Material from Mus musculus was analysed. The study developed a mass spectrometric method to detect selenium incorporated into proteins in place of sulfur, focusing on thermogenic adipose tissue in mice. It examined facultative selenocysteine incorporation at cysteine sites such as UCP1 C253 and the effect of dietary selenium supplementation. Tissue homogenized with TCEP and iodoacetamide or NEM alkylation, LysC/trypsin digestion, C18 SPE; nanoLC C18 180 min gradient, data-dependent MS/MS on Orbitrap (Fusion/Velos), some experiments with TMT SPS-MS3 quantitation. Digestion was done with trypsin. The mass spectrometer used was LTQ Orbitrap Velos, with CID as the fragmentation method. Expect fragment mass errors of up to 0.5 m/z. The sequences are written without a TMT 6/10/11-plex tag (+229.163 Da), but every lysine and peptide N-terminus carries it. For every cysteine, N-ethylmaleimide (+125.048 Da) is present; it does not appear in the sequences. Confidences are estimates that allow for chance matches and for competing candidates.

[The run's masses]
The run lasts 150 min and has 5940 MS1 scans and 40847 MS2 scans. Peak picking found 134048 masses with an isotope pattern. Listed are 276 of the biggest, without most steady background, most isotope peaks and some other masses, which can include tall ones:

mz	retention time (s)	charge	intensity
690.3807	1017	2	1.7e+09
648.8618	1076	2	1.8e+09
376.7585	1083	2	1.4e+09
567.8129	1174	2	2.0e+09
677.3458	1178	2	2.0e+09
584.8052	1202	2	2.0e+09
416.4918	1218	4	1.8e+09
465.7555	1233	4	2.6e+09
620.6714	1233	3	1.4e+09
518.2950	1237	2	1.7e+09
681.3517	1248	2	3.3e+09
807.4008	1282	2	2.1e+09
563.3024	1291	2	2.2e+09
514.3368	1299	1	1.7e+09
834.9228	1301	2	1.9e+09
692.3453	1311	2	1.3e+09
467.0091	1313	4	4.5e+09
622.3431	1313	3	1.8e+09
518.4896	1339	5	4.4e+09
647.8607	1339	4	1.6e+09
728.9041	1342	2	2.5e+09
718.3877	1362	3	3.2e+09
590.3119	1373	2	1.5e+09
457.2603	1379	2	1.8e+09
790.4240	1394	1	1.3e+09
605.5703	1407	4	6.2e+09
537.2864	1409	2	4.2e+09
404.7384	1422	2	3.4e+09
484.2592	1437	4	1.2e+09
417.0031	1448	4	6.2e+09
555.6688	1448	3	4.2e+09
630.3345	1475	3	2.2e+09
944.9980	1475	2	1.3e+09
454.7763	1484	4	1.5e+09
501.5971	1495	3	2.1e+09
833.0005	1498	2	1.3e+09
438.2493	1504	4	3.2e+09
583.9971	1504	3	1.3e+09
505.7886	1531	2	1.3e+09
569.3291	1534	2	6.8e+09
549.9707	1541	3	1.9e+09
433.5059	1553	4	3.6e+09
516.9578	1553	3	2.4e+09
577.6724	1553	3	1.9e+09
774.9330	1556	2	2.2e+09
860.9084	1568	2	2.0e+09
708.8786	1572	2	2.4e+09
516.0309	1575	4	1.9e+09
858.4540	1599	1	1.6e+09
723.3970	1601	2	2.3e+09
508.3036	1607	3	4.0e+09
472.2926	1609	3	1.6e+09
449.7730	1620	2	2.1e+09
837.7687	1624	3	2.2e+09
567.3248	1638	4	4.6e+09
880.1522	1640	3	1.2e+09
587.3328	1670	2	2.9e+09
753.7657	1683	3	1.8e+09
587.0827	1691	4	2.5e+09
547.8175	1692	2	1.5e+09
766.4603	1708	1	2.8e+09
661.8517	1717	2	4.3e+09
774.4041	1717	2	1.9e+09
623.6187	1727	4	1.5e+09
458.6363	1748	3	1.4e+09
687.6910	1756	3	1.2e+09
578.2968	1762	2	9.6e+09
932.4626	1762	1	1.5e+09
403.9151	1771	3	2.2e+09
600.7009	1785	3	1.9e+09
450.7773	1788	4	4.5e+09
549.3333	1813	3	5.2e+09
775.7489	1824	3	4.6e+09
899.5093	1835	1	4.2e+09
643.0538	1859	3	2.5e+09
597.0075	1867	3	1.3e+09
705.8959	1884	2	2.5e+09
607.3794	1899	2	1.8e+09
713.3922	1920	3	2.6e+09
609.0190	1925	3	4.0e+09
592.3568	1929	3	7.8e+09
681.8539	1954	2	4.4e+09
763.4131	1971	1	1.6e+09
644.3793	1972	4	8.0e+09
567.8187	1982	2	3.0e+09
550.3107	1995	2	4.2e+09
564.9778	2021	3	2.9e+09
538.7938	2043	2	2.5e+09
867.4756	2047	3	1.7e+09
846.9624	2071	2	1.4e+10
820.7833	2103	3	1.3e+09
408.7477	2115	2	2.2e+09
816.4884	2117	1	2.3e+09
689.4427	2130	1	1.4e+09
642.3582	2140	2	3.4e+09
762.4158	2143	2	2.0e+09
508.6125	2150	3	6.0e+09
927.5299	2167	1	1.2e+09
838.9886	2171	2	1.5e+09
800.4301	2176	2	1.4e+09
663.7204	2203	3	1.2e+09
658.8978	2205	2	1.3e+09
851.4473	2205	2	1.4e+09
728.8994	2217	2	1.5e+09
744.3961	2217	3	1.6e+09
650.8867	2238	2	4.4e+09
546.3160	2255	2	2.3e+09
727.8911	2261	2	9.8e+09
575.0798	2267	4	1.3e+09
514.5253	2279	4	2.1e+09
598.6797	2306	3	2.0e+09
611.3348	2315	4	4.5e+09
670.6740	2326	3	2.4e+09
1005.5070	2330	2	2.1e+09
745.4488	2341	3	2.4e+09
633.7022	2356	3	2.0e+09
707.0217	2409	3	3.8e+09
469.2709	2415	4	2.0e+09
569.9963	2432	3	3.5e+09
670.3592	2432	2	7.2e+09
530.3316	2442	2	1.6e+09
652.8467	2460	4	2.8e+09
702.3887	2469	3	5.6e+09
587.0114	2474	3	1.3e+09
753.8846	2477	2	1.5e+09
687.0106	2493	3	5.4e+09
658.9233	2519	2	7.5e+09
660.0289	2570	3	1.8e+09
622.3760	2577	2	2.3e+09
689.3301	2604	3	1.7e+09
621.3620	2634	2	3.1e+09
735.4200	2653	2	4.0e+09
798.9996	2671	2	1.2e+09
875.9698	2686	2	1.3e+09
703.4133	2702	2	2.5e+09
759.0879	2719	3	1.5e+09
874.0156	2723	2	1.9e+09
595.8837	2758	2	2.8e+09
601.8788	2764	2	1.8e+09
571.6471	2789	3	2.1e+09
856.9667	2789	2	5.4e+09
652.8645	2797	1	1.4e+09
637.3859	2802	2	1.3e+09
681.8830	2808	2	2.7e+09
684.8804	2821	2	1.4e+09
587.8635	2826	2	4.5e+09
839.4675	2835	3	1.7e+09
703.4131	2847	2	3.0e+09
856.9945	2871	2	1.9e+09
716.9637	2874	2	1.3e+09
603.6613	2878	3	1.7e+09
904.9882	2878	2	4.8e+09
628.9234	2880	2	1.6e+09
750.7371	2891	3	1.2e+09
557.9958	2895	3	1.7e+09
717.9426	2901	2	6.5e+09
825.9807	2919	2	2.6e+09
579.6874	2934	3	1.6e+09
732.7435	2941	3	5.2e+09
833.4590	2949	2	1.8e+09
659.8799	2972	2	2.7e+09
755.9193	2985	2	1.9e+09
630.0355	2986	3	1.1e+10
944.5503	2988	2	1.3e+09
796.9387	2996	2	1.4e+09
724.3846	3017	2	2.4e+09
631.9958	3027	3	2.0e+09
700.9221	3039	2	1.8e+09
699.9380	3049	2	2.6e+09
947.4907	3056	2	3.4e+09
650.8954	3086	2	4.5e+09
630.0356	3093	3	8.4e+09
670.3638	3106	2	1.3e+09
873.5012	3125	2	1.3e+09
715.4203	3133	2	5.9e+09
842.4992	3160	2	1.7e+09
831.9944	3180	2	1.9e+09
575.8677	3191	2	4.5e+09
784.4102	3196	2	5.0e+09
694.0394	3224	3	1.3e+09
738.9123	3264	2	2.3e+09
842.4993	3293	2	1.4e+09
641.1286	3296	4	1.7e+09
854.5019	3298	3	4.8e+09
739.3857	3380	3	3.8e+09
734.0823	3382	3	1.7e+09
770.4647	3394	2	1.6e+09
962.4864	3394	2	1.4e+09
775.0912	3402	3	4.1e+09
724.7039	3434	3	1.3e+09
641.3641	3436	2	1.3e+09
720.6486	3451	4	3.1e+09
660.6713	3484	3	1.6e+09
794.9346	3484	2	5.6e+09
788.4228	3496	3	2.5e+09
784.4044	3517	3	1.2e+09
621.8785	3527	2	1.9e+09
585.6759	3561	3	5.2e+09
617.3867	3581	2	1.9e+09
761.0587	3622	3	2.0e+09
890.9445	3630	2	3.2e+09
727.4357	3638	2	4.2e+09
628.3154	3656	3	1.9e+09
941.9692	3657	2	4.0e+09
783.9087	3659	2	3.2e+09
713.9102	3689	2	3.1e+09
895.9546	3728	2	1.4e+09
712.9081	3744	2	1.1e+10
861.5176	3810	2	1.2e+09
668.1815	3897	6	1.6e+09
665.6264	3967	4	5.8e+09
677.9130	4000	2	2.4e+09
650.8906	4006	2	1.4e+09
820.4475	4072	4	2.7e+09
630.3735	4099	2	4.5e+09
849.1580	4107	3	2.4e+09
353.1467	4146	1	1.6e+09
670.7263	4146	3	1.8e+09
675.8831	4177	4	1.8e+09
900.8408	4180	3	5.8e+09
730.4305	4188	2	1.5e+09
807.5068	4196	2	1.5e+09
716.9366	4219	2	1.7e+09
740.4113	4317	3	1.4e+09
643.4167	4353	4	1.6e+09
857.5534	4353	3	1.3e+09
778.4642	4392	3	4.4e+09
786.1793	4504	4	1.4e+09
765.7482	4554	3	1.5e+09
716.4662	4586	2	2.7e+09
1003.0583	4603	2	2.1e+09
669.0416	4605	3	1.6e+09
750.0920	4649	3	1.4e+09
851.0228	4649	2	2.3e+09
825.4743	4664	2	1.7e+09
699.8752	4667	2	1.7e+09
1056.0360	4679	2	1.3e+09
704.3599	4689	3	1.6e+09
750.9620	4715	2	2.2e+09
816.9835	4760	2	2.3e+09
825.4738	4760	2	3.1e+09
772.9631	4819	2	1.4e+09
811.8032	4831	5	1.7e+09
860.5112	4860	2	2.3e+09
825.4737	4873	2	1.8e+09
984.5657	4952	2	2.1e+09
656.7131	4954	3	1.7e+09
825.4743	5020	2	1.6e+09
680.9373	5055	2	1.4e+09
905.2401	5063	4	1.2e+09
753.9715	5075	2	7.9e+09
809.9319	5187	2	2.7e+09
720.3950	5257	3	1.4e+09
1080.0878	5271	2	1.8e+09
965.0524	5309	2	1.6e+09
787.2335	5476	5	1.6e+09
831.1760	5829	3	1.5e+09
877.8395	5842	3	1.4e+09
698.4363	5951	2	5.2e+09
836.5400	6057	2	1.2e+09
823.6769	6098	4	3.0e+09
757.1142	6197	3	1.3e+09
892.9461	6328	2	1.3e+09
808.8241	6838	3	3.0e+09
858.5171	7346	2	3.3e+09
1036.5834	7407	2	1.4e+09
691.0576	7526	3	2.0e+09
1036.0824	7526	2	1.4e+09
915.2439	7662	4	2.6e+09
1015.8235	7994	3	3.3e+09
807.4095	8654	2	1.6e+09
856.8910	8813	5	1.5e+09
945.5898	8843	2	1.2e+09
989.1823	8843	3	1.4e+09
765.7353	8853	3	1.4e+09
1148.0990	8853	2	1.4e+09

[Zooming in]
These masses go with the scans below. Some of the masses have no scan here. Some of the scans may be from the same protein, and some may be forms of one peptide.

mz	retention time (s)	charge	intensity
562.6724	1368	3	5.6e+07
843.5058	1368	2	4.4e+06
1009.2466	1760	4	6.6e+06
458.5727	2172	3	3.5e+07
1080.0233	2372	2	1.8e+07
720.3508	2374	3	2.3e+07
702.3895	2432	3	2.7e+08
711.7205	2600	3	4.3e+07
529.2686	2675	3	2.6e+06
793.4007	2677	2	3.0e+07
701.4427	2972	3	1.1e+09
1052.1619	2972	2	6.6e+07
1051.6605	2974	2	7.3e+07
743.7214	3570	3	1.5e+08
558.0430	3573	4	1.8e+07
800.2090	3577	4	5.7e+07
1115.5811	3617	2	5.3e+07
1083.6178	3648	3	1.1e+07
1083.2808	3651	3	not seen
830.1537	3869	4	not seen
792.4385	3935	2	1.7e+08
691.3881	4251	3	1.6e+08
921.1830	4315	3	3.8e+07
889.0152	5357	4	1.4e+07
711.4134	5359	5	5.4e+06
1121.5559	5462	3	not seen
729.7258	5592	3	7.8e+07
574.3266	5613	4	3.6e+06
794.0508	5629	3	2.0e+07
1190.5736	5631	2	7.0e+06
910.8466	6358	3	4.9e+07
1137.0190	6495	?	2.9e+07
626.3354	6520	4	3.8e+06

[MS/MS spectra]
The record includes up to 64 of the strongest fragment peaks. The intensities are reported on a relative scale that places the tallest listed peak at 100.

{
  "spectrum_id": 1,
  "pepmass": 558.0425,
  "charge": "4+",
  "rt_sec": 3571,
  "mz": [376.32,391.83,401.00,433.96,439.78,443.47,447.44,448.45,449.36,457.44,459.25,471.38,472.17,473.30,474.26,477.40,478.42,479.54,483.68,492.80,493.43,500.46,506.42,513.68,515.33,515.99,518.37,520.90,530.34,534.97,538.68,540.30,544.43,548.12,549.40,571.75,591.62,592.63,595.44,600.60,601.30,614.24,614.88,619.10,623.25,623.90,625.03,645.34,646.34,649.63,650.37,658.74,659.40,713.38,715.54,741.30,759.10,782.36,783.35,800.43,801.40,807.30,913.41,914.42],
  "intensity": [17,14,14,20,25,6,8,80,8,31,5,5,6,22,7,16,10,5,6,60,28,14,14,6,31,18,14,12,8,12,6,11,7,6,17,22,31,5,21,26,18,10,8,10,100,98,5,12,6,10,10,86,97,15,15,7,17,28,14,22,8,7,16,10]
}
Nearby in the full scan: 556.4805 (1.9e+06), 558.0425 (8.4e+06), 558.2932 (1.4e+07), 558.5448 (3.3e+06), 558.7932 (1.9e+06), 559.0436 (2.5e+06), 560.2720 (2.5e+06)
Fragment annotation: y1 +K = 376.32 | y4 +PGD = 645.34 | y6²⁺ +CR = 515.33 | y8²⁺ +ES = 623.25 | y9²⁺ +A = 658.74 | y10²⁺ +I = 715.54 | y11²⁺ +S = 759.10 | b4 = 713.38 | b5 +S = 800.43 | b6 +I = 913.41 | b6²⁺ = 457.44 | b7²⁺ +A = 492.80 | y2-H2O = 473.30 | y3-H2O = 530.34 | b5-H2O = 782.36 | y4+i = 646.34 | b5-H2O+i = 783.35 | b6+i = 914.42
Sequences that fit: {"ACALSIAESCRPGDK": 0.99}
From: Succinate dehydrogenase [ubiquinone] flavoprotein subunit, mitochondrial (Sdha, Q8K2B3)

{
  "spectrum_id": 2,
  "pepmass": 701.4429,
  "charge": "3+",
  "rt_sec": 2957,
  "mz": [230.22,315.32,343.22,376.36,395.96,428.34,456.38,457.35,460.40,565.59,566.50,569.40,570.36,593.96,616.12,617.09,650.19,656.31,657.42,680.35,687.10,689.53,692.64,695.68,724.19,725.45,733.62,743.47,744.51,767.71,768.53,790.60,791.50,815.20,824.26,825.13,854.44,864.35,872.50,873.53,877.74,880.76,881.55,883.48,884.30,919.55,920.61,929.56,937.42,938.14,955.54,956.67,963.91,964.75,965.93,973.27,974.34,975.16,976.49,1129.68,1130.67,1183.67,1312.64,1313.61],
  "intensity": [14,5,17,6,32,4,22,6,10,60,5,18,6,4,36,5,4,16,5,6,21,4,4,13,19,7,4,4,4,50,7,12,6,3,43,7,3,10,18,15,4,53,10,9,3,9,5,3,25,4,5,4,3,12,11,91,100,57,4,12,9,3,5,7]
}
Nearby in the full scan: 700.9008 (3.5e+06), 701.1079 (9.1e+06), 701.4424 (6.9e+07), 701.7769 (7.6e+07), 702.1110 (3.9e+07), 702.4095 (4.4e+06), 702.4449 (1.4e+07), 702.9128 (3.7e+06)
Fragment annotation: y1 +K = 376.36 | y2 +K = 733.62 | y3 +G = 790.60 | y3²⁺ = 395.96 | y4 +E = 919.55 | y4²⁺ = 460.40 | y6 +PI = 1129.68 | y6²⁺ = 565.59 | y7²⁺ +T = 616.12 | y8²⁺ +E = 680.35 | y9²⁺ +S = 724.19 | y10²⁺ +S = 767.71 | y11²⁺ +L = 824.26 | y12²⁺ +L = 880.76 | b1 +L = 343.22 | b2 +L = 456.38 | b3 +L = 569.40 | b4 +S = 656.31 | b5 +S = 743.47 | b6 +E = 872.50 | b9 +TPI = 1183.67 | b10 +E = 1312.64 | b12²⁺ +GK = 864.35 | b5-H2O = 725.45 | b7-H2O = 955.54 | a1 = 315.32 | a2 = 428.34 | prec-H2O³⁺ = 695.68 | b2+i = 457.35 | b3+i = 570.36 | b4+i = 657.42 | y3+i = 791.50 | y4+i = 920.61 | b7-H2O+i = 956.67 | y6+i = 1130.67
Sequences that fit: {"LLLSSETPIEGKK": 0.99}
From: Adipocyte plasma membrane-associated protein (Apmap, Q9D7N9)

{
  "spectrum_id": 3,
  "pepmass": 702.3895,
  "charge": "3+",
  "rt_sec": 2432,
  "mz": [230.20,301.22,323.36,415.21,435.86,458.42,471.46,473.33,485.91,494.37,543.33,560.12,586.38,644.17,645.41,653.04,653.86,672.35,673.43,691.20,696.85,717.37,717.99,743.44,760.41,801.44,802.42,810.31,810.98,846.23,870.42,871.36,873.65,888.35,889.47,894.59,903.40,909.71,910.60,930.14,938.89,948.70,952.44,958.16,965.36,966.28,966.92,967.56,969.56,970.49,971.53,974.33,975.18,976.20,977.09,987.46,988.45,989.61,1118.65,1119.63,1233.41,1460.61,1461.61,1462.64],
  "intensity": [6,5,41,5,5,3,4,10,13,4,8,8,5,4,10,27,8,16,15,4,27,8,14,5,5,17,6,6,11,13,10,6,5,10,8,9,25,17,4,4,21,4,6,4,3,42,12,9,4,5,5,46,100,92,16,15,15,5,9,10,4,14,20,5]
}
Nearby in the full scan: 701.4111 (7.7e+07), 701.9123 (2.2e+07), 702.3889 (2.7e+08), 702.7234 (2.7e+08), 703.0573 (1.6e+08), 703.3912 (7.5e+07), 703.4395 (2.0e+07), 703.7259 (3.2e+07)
Fragment annotation: y3 +KLR = 645.41 | y3²⁺ = 323.36 | y4 +D = 760.41 | y5 +L = 873.65 | y7 +MN = 1118.65 | y9²⁺ +SV = 653.04 | y10²⁺ +E = 717.37 | y12²⁺ +GE = 810.31 | y13²⁺ +A = 846.23 | y14²⁺ +N = 903.40 | b1 +A = 301.22 | b2 +N = 415.21 | b4 +AG = 543.33 | b5 +E = 672.35 | b6 +E = 801.44 | b7 +S = 888.35 | b12 = 1460.61 | b13²⁺ +K = 909.71 | b14²⁺ +L = 966.28 | y4-NH3 = 743.44 | b7-H2O = 870.42 | y7²⁺ or b9²⁺ = 560.12 | b8 or y6 = 987.46 | b6+i = 802.42
Sequences that fit: {"ANAGEESVMNLDKLR": 0.99}
From: Succinate dehydrogenase [ubiquinone] flavoprotein subunit, mitochondrial (Sdha, Q8K2B3)

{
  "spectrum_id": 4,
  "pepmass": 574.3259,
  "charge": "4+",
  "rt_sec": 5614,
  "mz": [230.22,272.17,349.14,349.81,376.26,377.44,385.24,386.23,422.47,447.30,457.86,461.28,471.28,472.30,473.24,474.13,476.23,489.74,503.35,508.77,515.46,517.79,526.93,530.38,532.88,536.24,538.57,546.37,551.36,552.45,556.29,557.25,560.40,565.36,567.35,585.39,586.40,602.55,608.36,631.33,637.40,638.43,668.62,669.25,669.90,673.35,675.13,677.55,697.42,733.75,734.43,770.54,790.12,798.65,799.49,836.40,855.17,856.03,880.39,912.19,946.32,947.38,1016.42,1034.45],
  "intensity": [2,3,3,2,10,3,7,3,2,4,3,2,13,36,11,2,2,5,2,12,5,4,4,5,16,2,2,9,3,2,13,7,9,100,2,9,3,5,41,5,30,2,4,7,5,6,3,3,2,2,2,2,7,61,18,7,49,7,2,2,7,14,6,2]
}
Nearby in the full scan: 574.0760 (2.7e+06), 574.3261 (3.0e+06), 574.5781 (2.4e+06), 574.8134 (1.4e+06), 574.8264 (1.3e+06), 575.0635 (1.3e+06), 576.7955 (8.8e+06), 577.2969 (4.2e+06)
Fragment annotation: y2 +PR = 272.17 | y3 +L = 385.24 | y4 +S = 472.30 | y5 +L = 585.39 | y11²⁺ = 677.55 | y13²⁺ +DA = 770.54 | y16³⁺ +PEG = 608.36 | b2 +IQ = 471.28 | b4 +PE = 697.42 | b12²⁺ = 798.65 | b13²⁺ +L = 855.17 | y5-H2O = 567.35 | b3-NH3 = 551.36 | y4+i = 473.24 | y5+i = 586.40
Sequences that fit: {"IQPEGDAQRIEELLSLPR via the M+1 peak": 0.95}
From: Complex I assembly factor TIMMDC1, mitochondrial (Timmdc1, Q8BUY5)

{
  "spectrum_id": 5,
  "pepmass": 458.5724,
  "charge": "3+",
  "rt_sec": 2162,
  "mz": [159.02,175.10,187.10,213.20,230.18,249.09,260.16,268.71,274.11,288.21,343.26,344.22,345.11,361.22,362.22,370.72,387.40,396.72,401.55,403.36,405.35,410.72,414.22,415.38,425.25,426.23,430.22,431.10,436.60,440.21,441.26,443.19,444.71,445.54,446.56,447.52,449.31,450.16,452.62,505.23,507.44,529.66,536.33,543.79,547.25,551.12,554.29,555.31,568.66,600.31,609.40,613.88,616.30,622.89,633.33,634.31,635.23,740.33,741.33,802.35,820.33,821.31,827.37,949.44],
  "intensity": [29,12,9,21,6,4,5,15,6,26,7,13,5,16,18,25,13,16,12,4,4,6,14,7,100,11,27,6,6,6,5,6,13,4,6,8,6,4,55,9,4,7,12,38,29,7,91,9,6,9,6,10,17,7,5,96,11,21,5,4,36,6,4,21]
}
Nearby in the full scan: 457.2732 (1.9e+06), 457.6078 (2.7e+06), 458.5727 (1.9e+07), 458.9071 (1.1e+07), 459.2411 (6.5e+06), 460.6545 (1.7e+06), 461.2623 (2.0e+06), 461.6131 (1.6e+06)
Fragment annotation: y1 +R = 175.10 | y2 +I = 288.21 | y3 +H = 425.25 | y3²⁺ = 213.20 | y4 +E = 554.29 | y5 +W = 740.33 | y5²⁺ = 370.72 | y6 +S = 827.37 | y6²⁺ = 414.22 | y7²⁺ +W = 507.44 | b1 +M = 361.22 | b2 +W = 547.25 | b3 +S = 634.31 | b4 +W = 820.33 | b4²⁺ = 410.72 | b5 +E = 949.44 | b6²⁺ +H = 543.79 | b7²⁺ +I = 600.31 | y4-H2O²⁺ = 268.71 | b3-H2O = 616.30 | b4-H2O = 802.35 | prec-H2O³⁺ = 452.62 | W immonium = 159.02 | y3+i = 426.23 | y4+i = 555.31 | b3+i = 635.23 | y5+i = 741.33 | b4+i = 821.31
Sequences that fit: {"MWSWEHIR": 0.99}
From: Intermembrane lipid transfer protein VPS13A (Vps13a, Q5H8C4)

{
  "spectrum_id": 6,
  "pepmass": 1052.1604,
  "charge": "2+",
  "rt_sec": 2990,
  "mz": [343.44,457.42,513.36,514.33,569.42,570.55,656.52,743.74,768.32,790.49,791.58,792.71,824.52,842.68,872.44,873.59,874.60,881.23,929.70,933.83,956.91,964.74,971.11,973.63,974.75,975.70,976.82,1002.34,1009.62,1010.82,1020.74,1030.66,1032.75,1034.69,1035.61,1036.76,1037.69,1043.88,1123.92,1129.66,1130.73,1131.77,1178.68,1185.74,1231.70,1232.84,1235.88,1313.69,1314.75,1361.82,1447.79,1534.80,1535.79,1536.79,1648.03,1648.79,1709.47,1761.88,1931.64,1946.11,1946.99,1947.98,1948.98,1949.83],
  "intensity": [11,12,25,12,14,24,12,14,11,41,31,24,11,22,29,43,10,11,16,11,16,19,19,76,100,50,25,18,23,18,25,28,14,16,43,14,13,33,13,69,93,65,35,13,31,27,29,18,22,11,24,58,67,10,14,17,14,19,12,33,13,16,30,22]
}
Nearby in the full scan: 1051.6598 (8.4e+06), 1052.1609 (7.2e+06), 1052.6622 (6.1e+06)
Fragment annotation: y3 +GKK = 790.49 | y5 +IE = 1032.75 | y6 +P = 1129.66 | b1 +L = 343.44 | b3 +LL = 569.42 | b4 +S = 656.52 | b6 +SE = 872.44 | b7 +T = 973.63
Sequences that fit: {"LLLSSETPIEGKK via the M+1 peak": 0.85}
From: Adipocyte plasma membrane-associated protein (Apmap, Q9D7N9)

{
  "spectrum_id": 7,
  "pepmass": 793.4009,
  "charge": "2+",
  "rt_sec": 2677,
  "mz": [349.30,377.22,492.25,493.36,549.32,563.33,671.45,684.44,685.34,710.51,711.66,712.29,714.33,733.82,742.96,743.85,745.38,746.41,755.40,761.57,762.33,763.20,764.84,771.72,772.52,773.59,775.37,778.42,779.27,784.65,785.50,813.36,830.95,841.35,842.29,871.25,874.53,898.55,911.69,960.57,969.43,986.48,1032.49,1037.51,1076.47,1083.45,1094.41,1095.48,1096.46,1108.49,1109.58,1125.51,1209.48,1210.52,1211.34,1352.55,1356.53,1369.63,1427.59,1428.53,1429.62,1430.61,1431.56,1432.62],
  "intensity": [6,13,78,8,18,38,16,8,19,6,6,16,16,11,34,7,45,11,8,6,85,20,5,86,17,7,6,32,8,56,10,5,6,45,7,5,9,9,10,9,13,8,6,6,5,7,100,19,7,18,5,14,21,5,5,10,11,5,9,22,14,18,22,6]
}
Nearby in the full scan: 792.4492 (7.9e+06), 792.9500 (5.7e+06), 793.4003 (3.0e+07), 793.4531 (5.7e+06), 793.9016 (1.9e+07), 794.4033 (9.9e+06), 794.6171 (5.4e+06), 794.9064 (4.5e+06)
Fragment annotation: y7 = 745.38 | y8 +E = 874.53 | y9 +Y = 1037.51 | y10 +G = 1094.41 | y11 +D = 1209.48 | b1 +F = 377.22 | b2 +D = 492.25 | b3 +G = 549.32 | b4 +Y = 712.29 | b5 +E = 841.35 | b7 +GA = 969.43 | b8 +R = 1125.51 | b8²⁺ = 563.33 | b10 +PF = 1369.63 | b10²⁺ = 685.34 | b11²⁺ +P = 733.82 | y10-H2O = 1076.47 | b8-NH3 = 1108.49 | b10-NH3 = 1352.55 | a1 = 349.30 | a4 = 684.44 | a5 = 813.36 | prec-H2O²⁺ = 784.65 | b2+i = 493.36 | y7+i = 746.41 | b5+i = 842.29 | y10+i = 1095.48 | b8-NH3+i = 1109.58 | y11+i = 1210.52
Sequences that fit: {"FDGYEGARPFPT": 0.99}
From: Beta-3 adrenergic receptor (Adrb3, P25962)

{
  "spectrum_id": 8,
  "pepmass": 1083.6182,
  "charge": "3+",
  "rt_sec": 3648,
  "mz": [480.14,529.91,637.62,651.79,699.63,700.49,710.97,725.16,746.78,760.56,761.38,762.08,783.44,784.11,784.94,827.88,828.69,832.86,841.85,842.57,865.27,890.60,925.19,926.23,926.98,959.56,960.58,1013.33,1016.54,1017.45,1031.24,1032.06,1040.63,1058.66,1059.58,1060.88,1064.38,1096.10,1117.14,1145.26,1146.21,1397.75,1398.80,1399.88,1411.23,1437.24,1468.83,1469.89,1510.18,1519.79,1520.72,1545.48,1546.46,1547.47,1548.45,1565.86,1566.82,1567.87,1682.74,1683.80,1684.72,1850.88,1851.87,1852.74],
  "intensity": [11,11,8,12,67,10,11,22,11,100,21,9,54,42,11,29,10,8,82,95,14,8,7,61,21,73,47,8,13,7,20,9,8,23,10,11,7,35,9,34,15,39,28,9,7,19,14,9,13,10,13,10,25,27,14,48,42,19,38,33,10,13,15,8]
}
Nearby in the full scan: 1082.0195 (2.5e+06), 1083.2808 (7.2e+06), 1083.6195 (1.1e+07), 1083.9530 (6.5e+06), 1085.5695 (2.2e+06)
Fragment annotation: y4 = 959.56 | y4²⁺ = 480.14 | y5 +V = 1058.66 | y5²⁺ = 529.91 | y8 +PLE = 1397.75 | y8²⁺ = 699.63 | y9 +A = 1468.83 | y10 +P = 1565.86 | y10²⁺ = 783.44 | y11²⁺ +Y = 865.27 | b4 = 1016.54 | b7²⁺ +PST = 651.79 | b9 +FA = 1519.79 | b9²⁺ = 760.56 | b10 +Y = 1682.74 | b10²⁺ = 841.85 | b11²⁺ +P = 890.60 | b12 +A = 1850.88 | b12²⁺ = 926.23 | b14²⁺ +PL = 1031.24 | b16²⁺ +EV = 1145.26 | b19²⁺ +PKE = 1437.24 | y5-H2O = 1040.63 | b10-H2O²⁺ = 832.86 | y4+i = 960.58 | b4+i = 1017.45 | y5+i = 1059.58 | y8+i = 1398.80 | y9+i = 1469.89 | y10+i = 1566.82 | b10+i = 1683.80 | b12+i = 1851.87
Sequences that fit: {"SNCKPSTFAYPAPLEVPKEK via the M+1 peak": 0.95, "SN[Deamidated]CKPSTFAYPAPLEVPKEK": 0.05}
From: 26S proteasome non-ATPase regulatory subunit 1 (Psmd1, Q3TXS7)

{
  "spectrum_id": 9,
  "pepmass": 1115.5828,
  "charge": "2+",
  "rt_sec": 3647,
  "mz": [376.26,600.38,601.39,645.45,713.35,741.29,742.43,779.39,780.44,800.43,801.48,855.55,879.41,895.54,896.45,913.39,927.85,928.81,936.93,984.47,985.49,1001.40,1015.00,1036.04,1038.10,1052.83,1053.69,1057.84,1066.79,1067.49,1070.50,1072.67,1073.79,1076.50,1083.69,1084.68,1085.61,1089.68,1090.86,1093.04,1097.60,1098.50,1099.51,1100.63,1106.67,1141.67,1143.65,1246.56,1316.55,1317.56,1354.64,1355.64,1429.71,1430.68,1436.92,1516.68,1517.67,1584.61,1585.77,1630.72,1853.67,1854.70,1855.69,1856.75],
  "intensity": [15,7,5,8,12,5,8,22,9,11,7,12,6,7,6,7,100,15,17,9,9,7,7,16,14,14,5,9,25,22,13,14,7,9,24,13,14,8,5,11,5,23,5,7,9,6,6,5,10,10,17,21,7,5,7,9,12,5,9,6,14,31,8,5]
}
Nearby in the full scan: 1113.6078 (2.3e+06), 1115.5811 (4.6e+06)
Fragment annotation: y1 +K = 376.26 | y4 +PGD = 645.45 | y9 = 1316.55 | y10 +I = 1429.71 | y11 +S = 1516.68 | b3 +ACA = 600.38 | b4 +L = 713.35 | b5 +S = 800.43 | b6 +I = 913.39 | b7 +A = 984.47 | b11 = 1584.61 | b14 +PGD = 1853.67 | b14²⁺ = 927.85 | y7-H2O = 1098.50 | b6-H2O = 895.54 | a8 = 1085.61 | y9+i = 1317.56 | y10+i = 1430.68
Sequences that fit: {"ACALSIAESCRPGDK via the M+1 peak": 0.99}
From: Succinate dehydrogenase [ubiquinone] flavoprotein subunit, mitochondrial (Sdha, Q8K2B3)

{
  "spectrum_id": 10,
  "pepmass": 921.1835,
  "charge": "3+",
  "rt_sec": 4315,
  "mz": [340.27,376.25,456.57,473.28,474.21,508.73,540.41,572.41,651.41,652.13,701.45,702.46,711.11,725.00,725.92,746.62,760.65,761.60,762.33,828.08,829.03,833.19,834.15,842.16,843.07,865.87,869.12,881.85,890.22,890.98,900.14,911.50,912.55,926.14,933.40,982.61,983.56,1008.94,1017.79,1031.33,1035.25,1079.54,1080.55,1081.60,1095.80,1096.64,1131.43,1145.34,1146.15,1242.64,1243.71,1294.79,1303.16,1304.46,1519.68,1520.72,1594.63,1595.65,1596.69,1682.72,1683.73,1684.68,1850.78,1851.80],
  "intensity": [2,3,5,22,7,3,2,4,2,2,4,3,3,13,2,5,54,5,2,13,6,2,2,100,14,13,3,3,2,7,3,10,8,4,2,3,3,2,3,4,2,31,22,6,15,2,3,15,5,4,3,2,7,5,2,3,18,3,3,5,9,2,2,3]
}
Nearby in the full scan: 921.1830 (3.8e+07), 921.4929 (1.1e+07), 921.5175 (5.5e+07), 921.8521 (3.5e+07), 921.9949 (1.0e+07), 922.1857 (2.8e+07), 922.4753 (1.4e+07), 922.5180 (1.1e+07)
Fragment annotation: y1 +K = 376.25 | y2 +P = 473.28 | y3 +V = 572.41 | y4 +E = 701.45 | y6 +PL = 911.50 | y7 +A = 982.61 | y8 +P = 1079.54 | y8²⁺ = 540.41 | y9 +Y = 1242.64 | b4²⁺ = 508.73 | b7²⁺ +PST = 651.41 | b8²⁺ +F = 725.00 | b9 +A = 1519.68 | b9²⁺ = 760.65 | b10 +Y = 1682.72 | b10²⁺ = 842.16 | b12 +PA = 1850.78 | b12²⁺ = 926.14 | b15²⁺ +PLE = 1095.80 | b16²⁺ +V = 1145.34 | y2+i = 474.21 | y6+i = 912.55 | y8+i = 1080.55 | y9+i = 1243.71
Sequences that fit: {"SNCKPSTFAYPAPLEVPK": 0.99}
From: 26S proteasome non-ATPase regulatory subunit 1 (Psmd1, Q3TXS7)

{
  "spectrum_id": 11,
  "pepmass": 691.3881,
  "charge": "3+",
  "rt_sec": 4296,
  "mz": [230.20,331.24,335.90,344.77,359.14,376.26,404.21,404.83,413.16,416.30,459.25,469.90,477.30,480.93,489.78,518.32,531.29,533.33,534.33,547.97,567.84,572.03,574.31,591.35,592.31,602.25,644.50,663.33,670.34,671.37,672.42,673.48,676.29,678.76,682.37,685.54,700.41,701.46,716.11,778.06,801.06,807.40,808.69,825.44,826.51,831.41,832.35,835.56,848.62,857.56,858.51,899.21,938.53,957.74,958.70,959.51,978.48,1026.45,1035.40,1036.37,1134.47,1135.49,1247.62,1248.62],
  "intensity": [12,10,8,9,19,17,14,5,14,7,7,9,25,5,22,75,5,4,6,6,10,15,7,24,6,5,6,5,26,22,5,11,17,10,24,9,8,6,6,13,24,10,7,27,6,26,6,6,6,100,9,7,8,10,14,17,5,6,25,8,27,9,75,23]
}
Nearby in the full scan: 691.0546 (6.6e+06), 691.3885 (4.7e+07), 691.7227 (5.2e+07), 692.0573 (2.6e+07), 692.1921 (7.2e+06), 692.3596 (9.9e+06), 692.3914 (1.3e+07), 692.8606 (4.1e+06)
Fragment annotation: y1 +K = 376.26 | y2 +T = 477.30 | y3 +N = 591.35 | y4²⁺ +P = 344.77 | y5 +H = 825.44 | y5²⁺ = 413.16 | y6 +L = 938.53 | y6²⁺ = 469.90 | y8²⁺ +GV = 547.97 | y13²⁺ = 857.56 | y13³⁺ = 572.03 | b1 +E = 359.14 | b4 +PPF = 700.41 | b5 +M = 831.41 | b6 +F = 978.48 | b6²⁺ = 489.78 | b7 +G = 1035.40 | b7²⁺ = 518.32 | b8 +V = 1134.47 | b8²⁺ = 567.84 | b9 +L = 1247.62 | y2-H2O = 459.25 | y3-NH3 = 574.31 | y4-H2O = 670.34 | y5-H2O = 807.40 | b4-H2O = 682.37 | a1 = 331.24 | prec-H2O³⁺ = 685.54 | y3+i = 592.31 | y5+i = 826.51 | b5+i = 832.35 | b7+i = 1036.37 | b8+i = 1135.49 | b9+i = 1248.62
Sequences that fit: {"EPPFMFGVLHPNTK": 0.99}
From: Adipocyte plasma membrane-associated protein (Apmap, Q9D7N9)

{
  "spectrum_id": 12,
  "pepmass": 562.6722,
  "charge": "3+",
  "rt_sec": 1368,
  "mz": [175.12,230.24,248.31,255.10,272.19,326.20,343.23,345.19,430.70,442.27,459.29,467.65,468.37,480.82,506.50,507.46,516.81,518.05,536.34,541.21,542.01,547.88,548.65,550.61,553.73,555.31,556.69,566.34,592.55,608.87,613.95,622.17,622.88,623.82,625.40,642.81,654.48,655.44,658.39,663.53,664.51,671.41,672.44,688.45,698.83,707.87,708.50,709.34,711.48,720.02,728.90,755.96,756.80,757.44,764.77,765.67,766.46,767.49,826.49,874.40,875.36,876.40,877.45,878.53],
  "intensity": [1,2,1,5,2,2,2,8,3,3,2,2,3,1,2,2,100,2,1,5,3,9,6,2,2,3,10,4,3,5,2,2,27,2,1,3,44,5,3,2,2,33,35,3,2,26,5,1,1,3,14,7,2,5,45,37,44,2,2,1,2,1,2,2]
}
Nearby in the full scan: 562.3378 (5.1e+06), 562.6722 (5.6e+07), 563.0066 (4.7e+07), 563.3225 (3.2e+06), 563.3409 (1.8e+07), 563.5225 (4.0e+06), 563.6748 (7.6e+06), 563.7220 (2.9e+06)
Fragment annotation: y2 +PR = 272.19 | y3 +A = 343.23 | y4 +V = 442.27 | y5 +L = 555.31 | y6 +V = 654.48 | y9²⁺ +KGD = 592.55 | y10²⁺ +T = 642.81 | y11²⁺ +G = 671.41 | b1 +D = 345.19 | b6²⁺ = 516.81 | b7²⁺ +V = 566.34 | b8²⁺ +L = 622.88 | b9²⁺ +V = 672.44 | b10²⁺ +A = 707.87 | y2-NH3 = 255.10 | y3-NH3 = 326.20 | prec-H2O³⁺ = 556.69 | y6+i = 655.44
Sequences that fit: {"DGTKGDVLVAPR": 0.99}
From: Mitochondrial tRNA-specific 2-thiouridylase 1 (Trmu, Q9DAT5)

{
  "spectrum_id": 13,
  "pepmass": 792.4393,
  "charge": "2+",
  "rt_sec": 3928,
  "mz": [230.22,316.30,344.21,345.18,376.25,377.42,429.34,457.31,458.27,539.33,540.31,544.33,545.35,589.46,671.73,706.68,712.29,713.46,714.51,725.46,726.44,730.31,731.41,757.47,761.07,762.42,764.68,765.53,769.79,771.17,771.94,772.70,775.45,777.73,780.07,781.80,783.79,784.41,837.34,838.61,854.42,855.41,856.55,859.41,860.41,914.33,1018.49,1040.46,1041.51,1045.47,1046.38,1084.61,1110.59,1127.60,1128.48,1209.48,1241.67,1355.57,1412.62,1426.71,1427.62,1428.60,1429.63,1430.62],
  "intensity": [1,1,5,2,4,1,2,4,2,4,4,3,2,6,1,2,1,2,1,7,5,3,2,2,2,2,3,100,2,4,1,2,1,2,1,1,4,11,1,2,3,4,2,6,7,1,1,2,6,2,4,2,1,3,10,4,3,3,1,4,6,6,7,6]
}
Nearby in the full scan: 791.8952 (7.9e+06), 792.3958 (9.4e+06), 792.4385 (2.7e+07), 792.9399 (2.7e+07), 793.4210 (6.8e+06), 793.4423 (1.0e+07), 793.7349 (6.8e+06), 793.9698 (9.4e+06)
Fragment annotation: y1 +K = 376.25 | y2 +Y = 539.33 | y3 +W = 725.46 | y4 +E = 854.42 | y5 +W = 1040.46 | y6 +S = 1127.60 | b1 +N = 344.21 | b2 +L = 457.31 | b3 +S = 544.33 | b4 +W = 730.31 | b5 +E = 859.41 | b6 +W = 1045.47 | prec-NH3²⁺ = 784.41 | b2+i = 458.27 | b4+i = 731.41
Sequences that fit: {"NLSWEWYK": 0.90}
From: Intermembrane lipid transfer protein VPS13A (Vps13a, Q5H8C4)

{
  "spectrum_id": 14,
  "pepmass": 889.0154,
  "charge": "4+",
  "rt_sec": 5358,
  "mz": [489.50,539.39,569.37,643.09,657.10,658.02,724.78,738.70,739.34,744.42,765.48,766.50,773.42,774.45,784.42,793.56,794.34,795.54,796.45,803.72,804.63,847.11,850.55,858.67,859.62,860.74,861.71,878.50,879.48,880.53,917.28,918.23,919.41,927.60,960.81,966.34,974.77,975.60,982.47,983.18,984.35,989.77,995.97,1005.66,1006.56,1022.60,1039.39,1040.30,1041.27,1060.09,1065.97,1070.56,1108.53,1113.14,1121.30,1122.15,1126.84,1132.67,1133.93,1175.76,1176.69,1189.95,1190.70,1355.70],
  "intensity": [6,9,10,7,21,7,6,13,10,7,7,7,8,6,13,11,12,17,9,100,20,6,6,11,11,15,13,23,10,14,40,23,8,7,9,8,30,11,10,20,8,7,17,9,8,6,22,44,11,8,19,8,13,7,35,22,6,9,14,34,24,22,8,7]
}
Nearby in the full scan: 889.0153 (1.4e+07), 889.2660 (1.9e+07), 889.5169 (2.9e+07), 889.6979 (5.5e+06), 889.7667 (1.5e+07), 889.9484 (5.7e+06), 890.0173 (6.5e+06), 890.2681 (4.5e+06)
Fragment annotation: y2 +LK = 489.50 | y5 +GQV = 773.42 | y10²⁺ = 803.72 | y13²⁺ +GGI = 917.28 | y14²⁺ +M = 982.47 | y16²⁺ +YN = 1121.30 | y17²⁺ +H = 1189.95 | y17³⁺ = 793.56 | b3 +EPI = 569.37 | b5 +PV = 765.48 | b6 +L = 878.50 | b9 +PTV = 1175.76 | b10²⁺ +H = 657.10 | b11²⁺ +Y = 738.70 | b12²⁺ +N = 795.54 | b16²⁺ = 974.77 | b14-H2O²⁺ = 880.53 | a6 = 850.55 | b6+i = 879.48 | b9+i = 1176.69
Sequences that fit: {"EPIPVLPTVHYNMGGIPTNYKGQVLK": 0.99}
From: Succinate dehydrogenase [ubiquinone] flavoprotein subunit, mitochondrial (Sdha, Q8K2B3)

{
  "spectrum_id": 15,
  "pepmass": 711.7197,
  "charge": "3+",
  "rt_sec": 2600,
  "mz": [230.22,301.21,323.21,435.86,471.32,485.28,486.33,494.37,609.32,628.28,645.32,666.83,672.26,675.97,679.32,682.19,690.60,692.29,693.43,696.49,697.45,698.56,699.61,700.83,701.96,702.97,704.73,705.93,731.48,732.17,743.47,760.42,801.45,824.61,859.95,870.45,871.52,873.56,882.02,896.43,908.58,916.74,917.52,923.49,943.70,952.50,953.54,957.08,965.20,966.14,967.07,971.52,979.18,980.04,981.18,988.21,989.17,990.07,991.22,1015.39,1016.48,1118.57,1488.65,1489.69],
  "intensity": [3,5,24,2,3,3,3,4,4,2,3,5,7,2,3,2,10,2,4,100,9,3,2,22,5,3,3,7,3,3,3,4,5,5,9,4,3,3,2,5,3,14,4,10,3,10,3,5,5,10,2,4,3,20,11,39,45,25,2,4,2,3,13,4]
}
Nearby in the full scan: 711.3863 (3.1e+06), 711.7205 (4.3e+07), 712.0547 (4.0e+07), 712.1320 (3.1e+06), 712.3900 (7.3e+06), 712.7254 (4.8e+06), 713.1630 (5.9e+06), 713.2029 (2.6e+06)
Compared with scan 3, this peptide measures about 27.99 Da heavier. Shared peaks include that scan's b1, b5, b6, y3, y3²⁺, y4, y5 and y7. Moved by the same mass, divided by the ion's charge: that scan's b12 to 1488.65, b13²⁺ to 923.49, b14²⁺ to 980.04, y9²⁺ to 666.83, y10²⁺ to 731.48.
Fragment annotation: y3 +KLR = 645.32 | y3²⁺ = 323.21 | y4 +D = 760.42 | y5 +L = 873.56 | y6²⁺ +N = 494.37 | y7 +M = 1118.57 | y8²⁺ +V = 609.32 | y9²⁺ +S[Formyl] = 666.83 | y10²⁺ +E = 731.48 | y12²⁺ +GE = 824.61 | y13²⁺ +A = 859.95 | b1 +A = 301.21 | b5 = 672.26 | b6 +E = 801.45 | b8 +S[Formyl]V = 1015.39 | b12 = 1488.65 | b13²⁺ +K = 923.49 | b14²⁺ +L = 980.04 | y4-NH3 = 743.47 | y14²⁺ or b7 = 916.74 | b8+i = 1016.48 | b12+i = 1489.69
Sequences that fit: {"ANAGEES[Formyl]VMNLDKLR": 0.85}
From: Succinate dehydrogenase [ubiquinone] flavoprotein subunit, mitochondrial (Sdha, Q8K2B3)

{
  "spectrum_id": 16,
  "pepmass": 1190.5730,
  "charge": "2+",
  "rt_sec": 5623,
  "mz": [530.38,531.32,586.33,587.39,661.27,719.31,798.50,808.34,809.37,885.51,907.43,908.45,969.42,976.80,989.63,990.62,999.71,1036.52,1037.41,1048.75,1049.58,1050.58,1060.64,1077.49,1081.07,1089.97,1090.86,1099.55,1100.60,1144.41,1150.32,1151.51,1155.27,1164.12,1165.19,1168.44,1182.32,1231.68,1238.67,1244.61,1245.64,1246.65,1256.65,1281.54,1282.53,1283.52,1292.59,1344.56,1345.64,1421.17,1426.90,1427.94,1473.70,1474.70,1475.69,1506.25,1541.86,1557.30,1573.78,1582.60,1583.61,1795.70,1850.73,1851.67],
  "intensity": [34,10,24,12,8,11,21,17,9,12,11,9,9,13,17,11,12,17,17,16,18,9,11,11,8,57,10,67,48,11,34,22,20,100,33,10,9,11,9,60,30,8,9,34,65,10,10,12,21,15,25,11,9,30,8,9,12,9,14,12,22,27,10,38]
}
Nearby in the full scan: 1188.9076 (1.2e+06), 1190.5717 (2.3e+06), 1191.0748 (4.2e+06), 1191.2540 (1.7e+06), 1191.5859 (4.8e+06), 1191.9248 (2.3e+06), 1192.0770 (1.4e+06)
Fragment annotation: y5 = 586.33 | y7 +PD = 798.50 | y10 +PGF = 1099.55 | y12 +NM = 1344.56 | y13 +E = 1473.70 | y16 +MFV = 1850.73 | b4 = 530.38 | b5 +M = 661.27 | b6 +F = 808.34 | b7 +V = 907.43 | b8 +E = 1036.52 | b10 +NM = 1281.54 | b13 +PGF = 1582.60 | b18²⁺ = 1089.97 | b4+i = 531.32 | y5+i = 587.39 | b6+i = 809.37 | y10+i = 1100.60
Sequences that fit: {"GGADMFVENMPGFPDNIRPS": 0.99}
From: Adipocyte plasma membrane-associated protein (Apmap, Q9D7N9)

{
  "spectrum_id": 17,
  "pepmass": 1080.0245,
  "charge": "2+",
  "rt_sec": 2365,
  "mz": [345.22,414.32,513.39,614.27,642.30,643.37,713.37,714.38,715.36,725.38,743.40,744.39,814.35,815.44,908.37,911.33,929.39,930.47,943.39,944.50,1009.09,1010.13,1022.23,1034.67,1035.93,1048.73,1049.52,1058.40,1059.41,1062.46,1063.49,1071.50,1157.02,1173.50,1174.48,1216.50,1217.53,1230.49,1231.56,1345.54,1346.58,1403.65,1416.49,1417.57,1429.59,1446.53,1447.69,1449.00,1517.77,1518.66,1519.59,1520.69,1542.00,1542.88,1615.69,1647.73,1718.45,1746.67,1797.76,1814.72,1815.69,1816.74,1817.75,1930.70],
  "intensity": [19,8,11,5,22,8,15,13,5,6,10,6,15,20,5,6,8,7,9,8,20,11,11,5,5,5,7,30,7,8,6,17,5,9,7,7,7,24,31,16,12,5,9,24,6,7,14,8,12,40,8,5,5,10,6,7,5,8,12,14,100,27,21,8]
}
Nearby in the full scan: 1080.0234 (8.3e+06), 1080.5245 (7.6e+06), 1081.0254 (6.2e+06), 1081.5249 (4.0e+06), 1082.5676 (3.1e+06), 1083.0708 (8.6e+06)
Fragment annotation: y7 = 713.37 | y8 +T = 814.35 | y9 +E = 943.39 | y11 +TE = 1173.50 | y12 +G = 1230.49 | y13 +W = 1416.49 | y14 +T = 1517.77 | y17 +PAE = 1814.72 | y17²⁺ = 908.37 | b1 +D = 345.22 | b3 +PA = 513.39 | b4 +E = 642.30 | b5 +T = 743.40 | b6 +W = 929.39 | b9 +GTE = 1216.50 | b10 +E = 1345.54 | b11 +T = 1446.53 | y17-NH3 = 1797.76 | b5-H2O = 725.38 | b6-H2O = 911.33 | b11-NH3 = 1429.59 | a4 = 614.27 | y4 or a2 = 414.32 | b4+i = 643.37 | b5+i = 744.39 | y11+i = 1174.48 | b10+i = 1346.58
Sequences that fit: {"DPAETWGTEETPAMAPAR": 0.99}
From: Biogenesis of lysosome-related organelles complex 1 subunit 3 (Bloc1s3, Q5U5M8)

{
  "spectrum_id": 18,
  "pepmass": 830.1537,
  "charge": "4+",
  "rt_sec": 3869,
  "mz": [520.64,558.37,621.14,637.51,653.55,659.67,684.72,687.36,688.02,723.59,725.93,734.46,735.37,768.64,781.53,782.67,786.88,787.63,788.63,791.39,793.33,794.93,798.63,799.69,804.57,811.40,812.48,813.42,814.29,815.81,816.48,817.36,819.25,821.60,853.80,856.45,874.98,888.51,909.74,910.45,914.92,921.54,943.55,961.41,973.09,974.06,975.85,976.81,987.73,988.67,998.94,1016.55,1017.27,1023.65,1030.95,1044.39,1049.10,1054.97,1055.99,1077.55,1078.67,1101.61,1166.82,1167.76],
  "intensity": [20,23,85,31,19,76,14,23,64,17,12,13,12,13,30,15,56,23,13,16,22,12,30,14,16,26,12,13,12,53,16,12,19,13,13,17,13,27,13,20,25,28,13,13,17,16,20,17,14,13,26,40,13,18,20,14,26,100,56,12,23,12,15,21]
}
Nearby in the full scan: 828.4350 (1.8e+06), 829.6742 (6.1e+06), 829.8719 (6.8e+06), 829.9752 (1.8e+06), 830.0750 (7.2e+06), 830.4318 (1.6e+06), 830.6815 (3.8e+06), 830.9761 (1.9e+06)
Fragment annotation: no ion series assigned
Sequences that fit: unassigned

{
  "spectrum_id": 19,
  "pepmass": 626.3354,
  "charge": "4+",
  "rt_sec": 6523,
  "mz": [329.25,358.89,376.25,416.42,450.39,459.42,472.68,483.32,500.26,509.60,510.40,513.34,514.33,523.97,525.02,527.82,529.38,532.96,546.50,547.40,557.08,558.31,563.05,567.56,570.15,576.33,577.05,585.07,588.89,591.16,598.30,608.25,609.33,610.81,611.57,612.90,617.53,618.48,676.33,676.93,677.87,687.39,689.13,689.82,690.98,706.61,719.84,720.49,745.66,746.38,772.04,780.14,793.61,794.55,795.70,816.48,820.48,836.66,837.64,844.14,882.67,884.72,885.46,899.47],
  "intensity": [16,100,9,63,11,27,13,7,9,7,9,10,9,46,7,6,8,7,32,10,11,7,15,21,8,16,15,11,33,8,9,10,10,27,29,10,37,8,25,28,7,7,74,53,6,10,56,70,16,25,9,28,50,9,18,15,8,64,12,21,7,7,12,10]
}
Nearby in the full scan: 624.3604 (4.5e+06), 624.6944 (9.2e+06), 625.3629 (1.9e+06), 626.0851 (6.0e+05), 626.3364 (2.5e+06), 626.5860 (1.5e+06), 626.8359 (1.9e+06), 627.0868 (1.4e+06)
Fragment annotation: y4²⁺ = 358.89 | y5²⁺ +D = 416.42 | y7²⁺ +FL = 546.50 | y9²⁺ +ME = 676.33 | y10²⁺ +S = 719.84 | y11²⁺ +F = 793.61 | y11³⁺ = 529.38 | y12²⁺ +T = 844.14 | b1 +V = 329.25 | b3 +PG = 483.32 | b5 +FG = 687.39 | b6 +E = 816.48 | b9²⁺ +TFS = 576.33 | b11²⁺ +ME = 706.61 | b12²⁺ +F = 780.14 | b13²⁺ +L = 836.66 | b7-H2O or y13-H2O²⁺ = 899.47
Sequences that fit: {"VPGFGETFSMEFLDPSKR": 0.99}
From: Lysosomal phospholipase A and acyltransferase (Pla2g15, Q8VEB4)

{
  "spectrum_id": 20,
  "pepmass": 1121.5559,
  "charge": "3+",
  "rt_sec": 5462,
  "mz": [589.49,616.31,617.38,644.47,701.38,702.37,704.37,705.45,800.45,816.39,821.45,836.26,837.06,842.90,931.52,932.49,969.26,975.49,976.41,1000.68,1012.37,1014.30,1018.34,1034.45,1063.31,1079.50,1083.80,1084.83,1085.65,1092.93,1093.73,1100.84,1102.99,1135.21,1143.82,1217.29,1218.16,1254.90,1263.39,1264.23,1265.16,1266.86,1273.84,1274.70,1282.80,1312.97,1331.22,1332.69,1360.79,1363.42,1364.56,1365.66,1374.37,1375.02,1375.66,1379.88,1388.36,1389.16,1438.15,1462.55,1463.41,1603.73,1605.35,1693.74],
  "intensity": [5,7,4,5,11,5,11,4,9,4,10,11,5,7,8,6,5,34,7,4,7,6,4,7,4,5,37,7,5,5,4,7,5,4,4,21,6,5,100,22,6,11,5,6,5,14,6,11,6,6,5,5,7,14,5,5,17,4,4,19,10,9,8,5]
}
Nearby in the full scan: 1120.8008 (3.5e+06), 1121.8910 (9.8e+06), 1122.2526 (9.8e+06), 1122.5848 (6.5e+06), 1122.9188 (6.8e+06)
Fragment annotation: y3 +VNK = 589.49 | y4 +D = 704.37 | y20²⁺ = 1374.37 | b4 = 616.31 | b6 +AE = 816.39 | b12²⁺ = 836.26 | b16-H2O²⁺ = 1083.80 | y6 or b7 = 931.52 | y4+i = 705.45
Sequences that fit: {"SIADAEDRCILEGNNCTFVQDVNK": 0.90}
From: Poly(A) RNA polymerase, mitochondrial (Mtpap, Q9D0D3)

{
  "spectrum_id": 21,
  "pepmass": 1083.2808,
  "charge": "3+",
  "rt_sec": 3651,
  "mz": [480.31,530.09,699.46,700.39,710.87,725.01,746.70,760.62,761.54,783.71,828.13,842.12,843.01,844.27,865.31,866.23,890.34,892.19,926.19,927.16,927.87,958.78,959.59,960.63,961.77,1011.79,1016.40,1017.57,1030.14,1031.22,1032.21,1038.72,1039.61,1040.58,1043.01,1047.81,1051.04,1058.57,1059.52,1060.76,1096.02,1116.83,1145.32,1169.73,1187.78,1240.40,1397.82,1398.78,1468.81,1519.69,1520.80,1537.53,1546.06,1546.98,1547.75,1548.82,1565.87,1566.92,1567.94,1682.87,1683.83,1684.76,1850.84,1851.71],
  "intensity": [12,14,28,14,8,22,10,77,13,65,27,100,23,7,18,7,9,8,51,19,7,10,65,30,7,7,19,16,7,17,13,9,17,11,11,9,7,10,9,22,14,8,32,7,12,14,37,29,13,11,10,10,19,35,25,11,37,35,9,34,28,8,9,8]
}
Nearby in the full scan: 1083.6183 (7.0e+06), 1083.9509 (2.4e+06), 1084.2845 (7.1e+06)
Compared with scan 10, the neutral mass is about 486.29 Da heavier. Shared peaks include scan 10's b9, b9²⁺, b10, b10²⁺, b12, b12²⁺, b15²⁺ and b16²⁺. Shifted by that mass: that scan's y2 to 959.59 (y4 here), y3 to 1058.57 (y5 here), y4 to 1187.78 (y6 here), y6 to 1397.82 (y8 here), y7 to 1468.81 (y9 here).
Fragment annotation: y4 = 959.59 | y4²⁺ = 480.31 | y5 +V = 1058.57 | y5²⁺ = 530.09 | y6 +E = 1187.78 | y8 +PL = 1397.82 | y8²⁺ = 699.46 | y9 +A = 1468.81 | y10 +P = 1565.87 | y10²⁺ = 783.71 | y11²⁺ +Y = 865.31 | y16²⁺ = 1116.83 | b8²⁺ = 725.01 | b9 +A = 1519.69 | b9²⁺ = 760.62 | b10 +Y = 1682.87 | b10²⁺ = 842.12 | b11²⁺ +P = 890.34 | b12 +A = 1850.84 | b12²⁺ = 926.19 | b14²⁺ +PL = 1031.22 | b15²⁺ +E = 1096.02 | b16²⁺ +V = 1145.32 | y6-H2O = 1169.73 | y12-NH3²⁺ = 892.19 | y4+i = 960.63 | y8+i = 1398.78 | b9+i = 1520.80 | y10+i = 1566.92 | b10+i = 1683.83 | b12+i = 1851.71
Sequences that fit: {"SNCKPSTFAYPAPLEVPKEK": 0.90}
From: 26S proteasome non-ATPase regulatory subunit 1 (Psmd1, Q3TXS7)

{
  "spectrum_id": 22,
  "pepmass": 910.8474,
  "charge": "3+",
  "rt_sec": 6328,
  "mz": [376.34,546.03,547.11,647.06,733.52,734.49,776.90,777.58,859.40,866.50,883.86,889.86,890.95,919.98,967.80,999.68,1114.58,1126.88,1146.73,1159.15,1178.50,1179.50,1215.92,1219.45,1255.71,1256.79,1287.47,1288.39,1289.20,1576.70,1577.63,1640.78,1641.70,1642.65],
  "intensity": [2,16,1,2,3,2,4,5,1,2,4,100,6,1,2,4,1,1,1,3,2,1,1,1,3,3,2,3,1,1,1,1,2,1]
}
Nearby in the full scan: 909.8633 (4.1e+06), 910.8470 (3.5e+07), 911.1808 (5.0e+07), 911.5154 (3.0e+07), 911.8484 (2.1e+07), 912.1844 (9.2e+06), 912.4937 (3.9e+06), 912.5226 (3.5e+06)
Fragment annotation: y4 = 733.52 | y5²⁺ +K = 546.03 | y9²⁺ = 776.90 | b13 = 1640.78 | y4+i = 734.49
Sequences that fit: {"ANPGFSM[Oxidation]LDFLSDKPFIK": 0.90}
From: Adipocyte plasma membrane-associated protein (Apmap, Q9D7N9)

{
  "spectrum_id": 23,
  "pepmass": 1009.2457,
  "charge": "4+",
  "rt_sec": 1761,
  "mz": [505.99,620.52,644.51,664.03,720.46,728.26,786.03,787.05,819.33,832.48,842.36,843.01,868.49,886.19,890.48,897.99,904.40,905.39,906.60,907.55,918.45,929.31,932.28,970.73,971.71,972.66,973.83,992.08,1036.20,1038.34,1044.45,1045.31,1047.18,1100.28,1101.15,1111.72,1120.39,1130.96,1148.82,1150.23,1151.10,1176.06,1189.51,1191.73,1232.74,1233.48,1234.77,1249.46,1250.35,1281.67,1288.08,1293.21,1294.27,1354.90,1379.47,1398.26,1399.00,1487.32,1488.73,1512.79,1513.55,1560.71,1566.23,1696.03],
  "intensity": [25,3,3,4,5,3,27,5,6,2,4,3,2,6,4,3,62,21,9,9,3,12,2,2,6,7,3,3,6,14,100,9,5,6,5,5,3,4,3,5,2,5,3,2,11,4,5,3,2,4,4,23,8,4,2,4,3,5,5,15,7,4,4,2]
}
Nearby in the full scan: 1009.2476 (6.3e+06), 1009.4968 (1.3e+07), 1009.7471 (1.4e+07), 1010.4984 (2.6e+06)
Fragment annotation: y6 = 720.46 | y8 +PS = 904.40 | y10 +TD = 1120.39 | y11 +E = 1249.46 | y13²⁺ +KE = 868.49 | y18²⁺ = 1176.06 | y19²⁺ +I = 1232.74 | y21²⁺ +ED = 1354.90 | y22²⁺ +S = 1398.26 | y24²⁺ +TQ = 1512.79 | y28²⁺ = 1696.03 | b2 +GK = 644.51 | b6²⁺ = 505.99 | b8²⁺ +TQ = 620.52 | b9²⁺ +S = 664.03 | b11²⁺ +ED = 786.03 | b15²⁺ = 1036.20 | b17²⁺ +EV = 1150.23 | b19³⁺ +KE = 929.31 | b22³⁺ +ETD = 1044.45 | y8+i = 905.39 | y11+i = 1250.35
Sequences that fit: {"GKPGPDTQSEDIEEEEVKEETDPSEEESAR": 0.99}
From: MKIAA0187 protein (Bms1, Q6ZQH0)

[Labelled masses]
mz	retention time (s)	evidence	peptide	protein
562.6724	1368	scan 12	DGTKGDVLVAPR	Trmu
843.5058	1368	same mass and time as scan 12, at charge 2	DGTKGDVLVAPR	Trmu
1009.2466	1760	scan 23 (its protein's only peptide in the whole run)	GKPGPDTQSEDIEEEEVKEETDPSEEESAR	Bms1 (rests on one peptide)
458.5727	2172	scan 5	MWSWEHIR	Vps13a
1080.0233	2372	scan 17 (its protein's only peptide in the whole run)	DPAETWGTEETPAMAPAR	Bloc1s3 (rests on one peptide)
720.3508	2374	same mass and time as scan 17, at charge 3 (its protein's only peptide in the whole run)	DPAETWGTEETPAMAPAR	Bloc1s3 (rests on one peptide)
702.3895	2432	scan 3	ANAGEESVMNLDKLR	Sdha
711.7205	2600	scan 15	ANAGEES[Formyl]VMNLDKLR	Sdha
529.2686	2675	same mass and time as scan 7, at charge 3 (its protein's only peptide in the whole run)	FDGYEGARPFPT	Adrb3 (rests on one peptide)
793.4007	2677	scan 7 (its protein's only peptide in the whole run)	FDGYEGARPFPT	Adrb3 (rests on one peptide)
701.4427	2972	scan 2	LLLSSETPIEGKK	Apmap
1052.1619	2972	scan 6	LLLSSETPIEGKK via the M+1 peak	Apmap
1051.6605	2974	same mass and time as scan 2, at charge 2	LLLSSETPIEGKK	Apmap
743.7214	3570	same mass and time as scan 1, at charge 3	ACALSIAESCRPGDK	Sdha
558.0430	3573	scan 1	ACALSIAESCRPGDK	Sdha
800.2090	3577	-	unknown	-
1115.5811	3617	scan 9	ACALSIAESCRPGDK via the M+1 peak	Sdha
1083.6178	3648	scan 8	SNCKPSTFAYPAPLEVPKEK via the M+1 peak	Psmd1
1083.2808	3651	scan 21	SNCKPSTFAYPAPLEVPKEK	Psmd1
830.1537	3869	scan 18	unknown	-
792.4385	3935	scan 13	NLSWEWYK	Vps13a
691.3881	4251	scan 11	EPPFMFGVLHPNTK	Apmap
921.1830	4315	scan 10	SNCKPSTFAYPAPLEVPK	Psmd1
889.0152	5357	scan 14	EPIPVLPTVHYNMGGIPTNYKGQVLK	Sdha
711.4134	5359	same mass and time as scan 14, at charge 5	EPIPVLPTVHYNMGGIPTNYKGQVLK	Sdha
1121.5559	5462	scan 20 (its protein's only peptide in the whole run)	SIADAEDRCILEGNNCTFVQDVNK	Mtpap (rests on one peptide)
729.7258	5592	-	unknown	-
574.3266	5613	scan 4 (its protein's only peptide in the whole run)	IQPEGDAQRIEELLSLPR via the M+1 peak	Timmdc1 (rests on one peptide)
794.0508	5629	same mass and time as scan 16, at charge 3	GGADMFVENMPGFPDNIRPS	Apmap
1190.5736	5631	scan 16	GGADMFVENMPGFPDNIRPS	Apmap
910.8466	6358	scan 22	ANPGFSM[Oxidation]LDFLSDKPFIK	Apmap
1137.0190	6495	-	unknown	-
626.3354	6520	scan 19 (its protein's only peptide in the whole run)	VPGFGETFSMEFLDPSKR	Pla2g15 (rests on one peptide)

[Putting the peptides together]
- Scans 1, 3, 9, 14 and 15: 3 peptides of Succinate dehydrogenase [ubiquinone] flavoprotein subunit, mitochondrial (Sdha, Q8K2B3). These scans cover residues 398-423, 466-480 and 486-500 of its 664 residues.
- Scans 2, 6, 11, 16 and 22: 4 peptides of Adipocyte plasma membrane-associated protein (Apmap, Q9D7N9). These scans cover residues 73-86, 183-195, 291-310 and 324-341 of its 415 residues.
- Scans 5 and 13: 2 peptides of Intermembrane lipid transfer protein VPS13A (Vps13a, Q5H8C4). These scans cover residues 349-356 and 1294-1301 of its 3166 residues.
- Scans 8, 10 and 21: 2 peptides of 26S proteasome non-ATPase regulatory subunit 1 (Psmd1, Q3TXS7). These scans cover residues 804-823 of its 953 residues.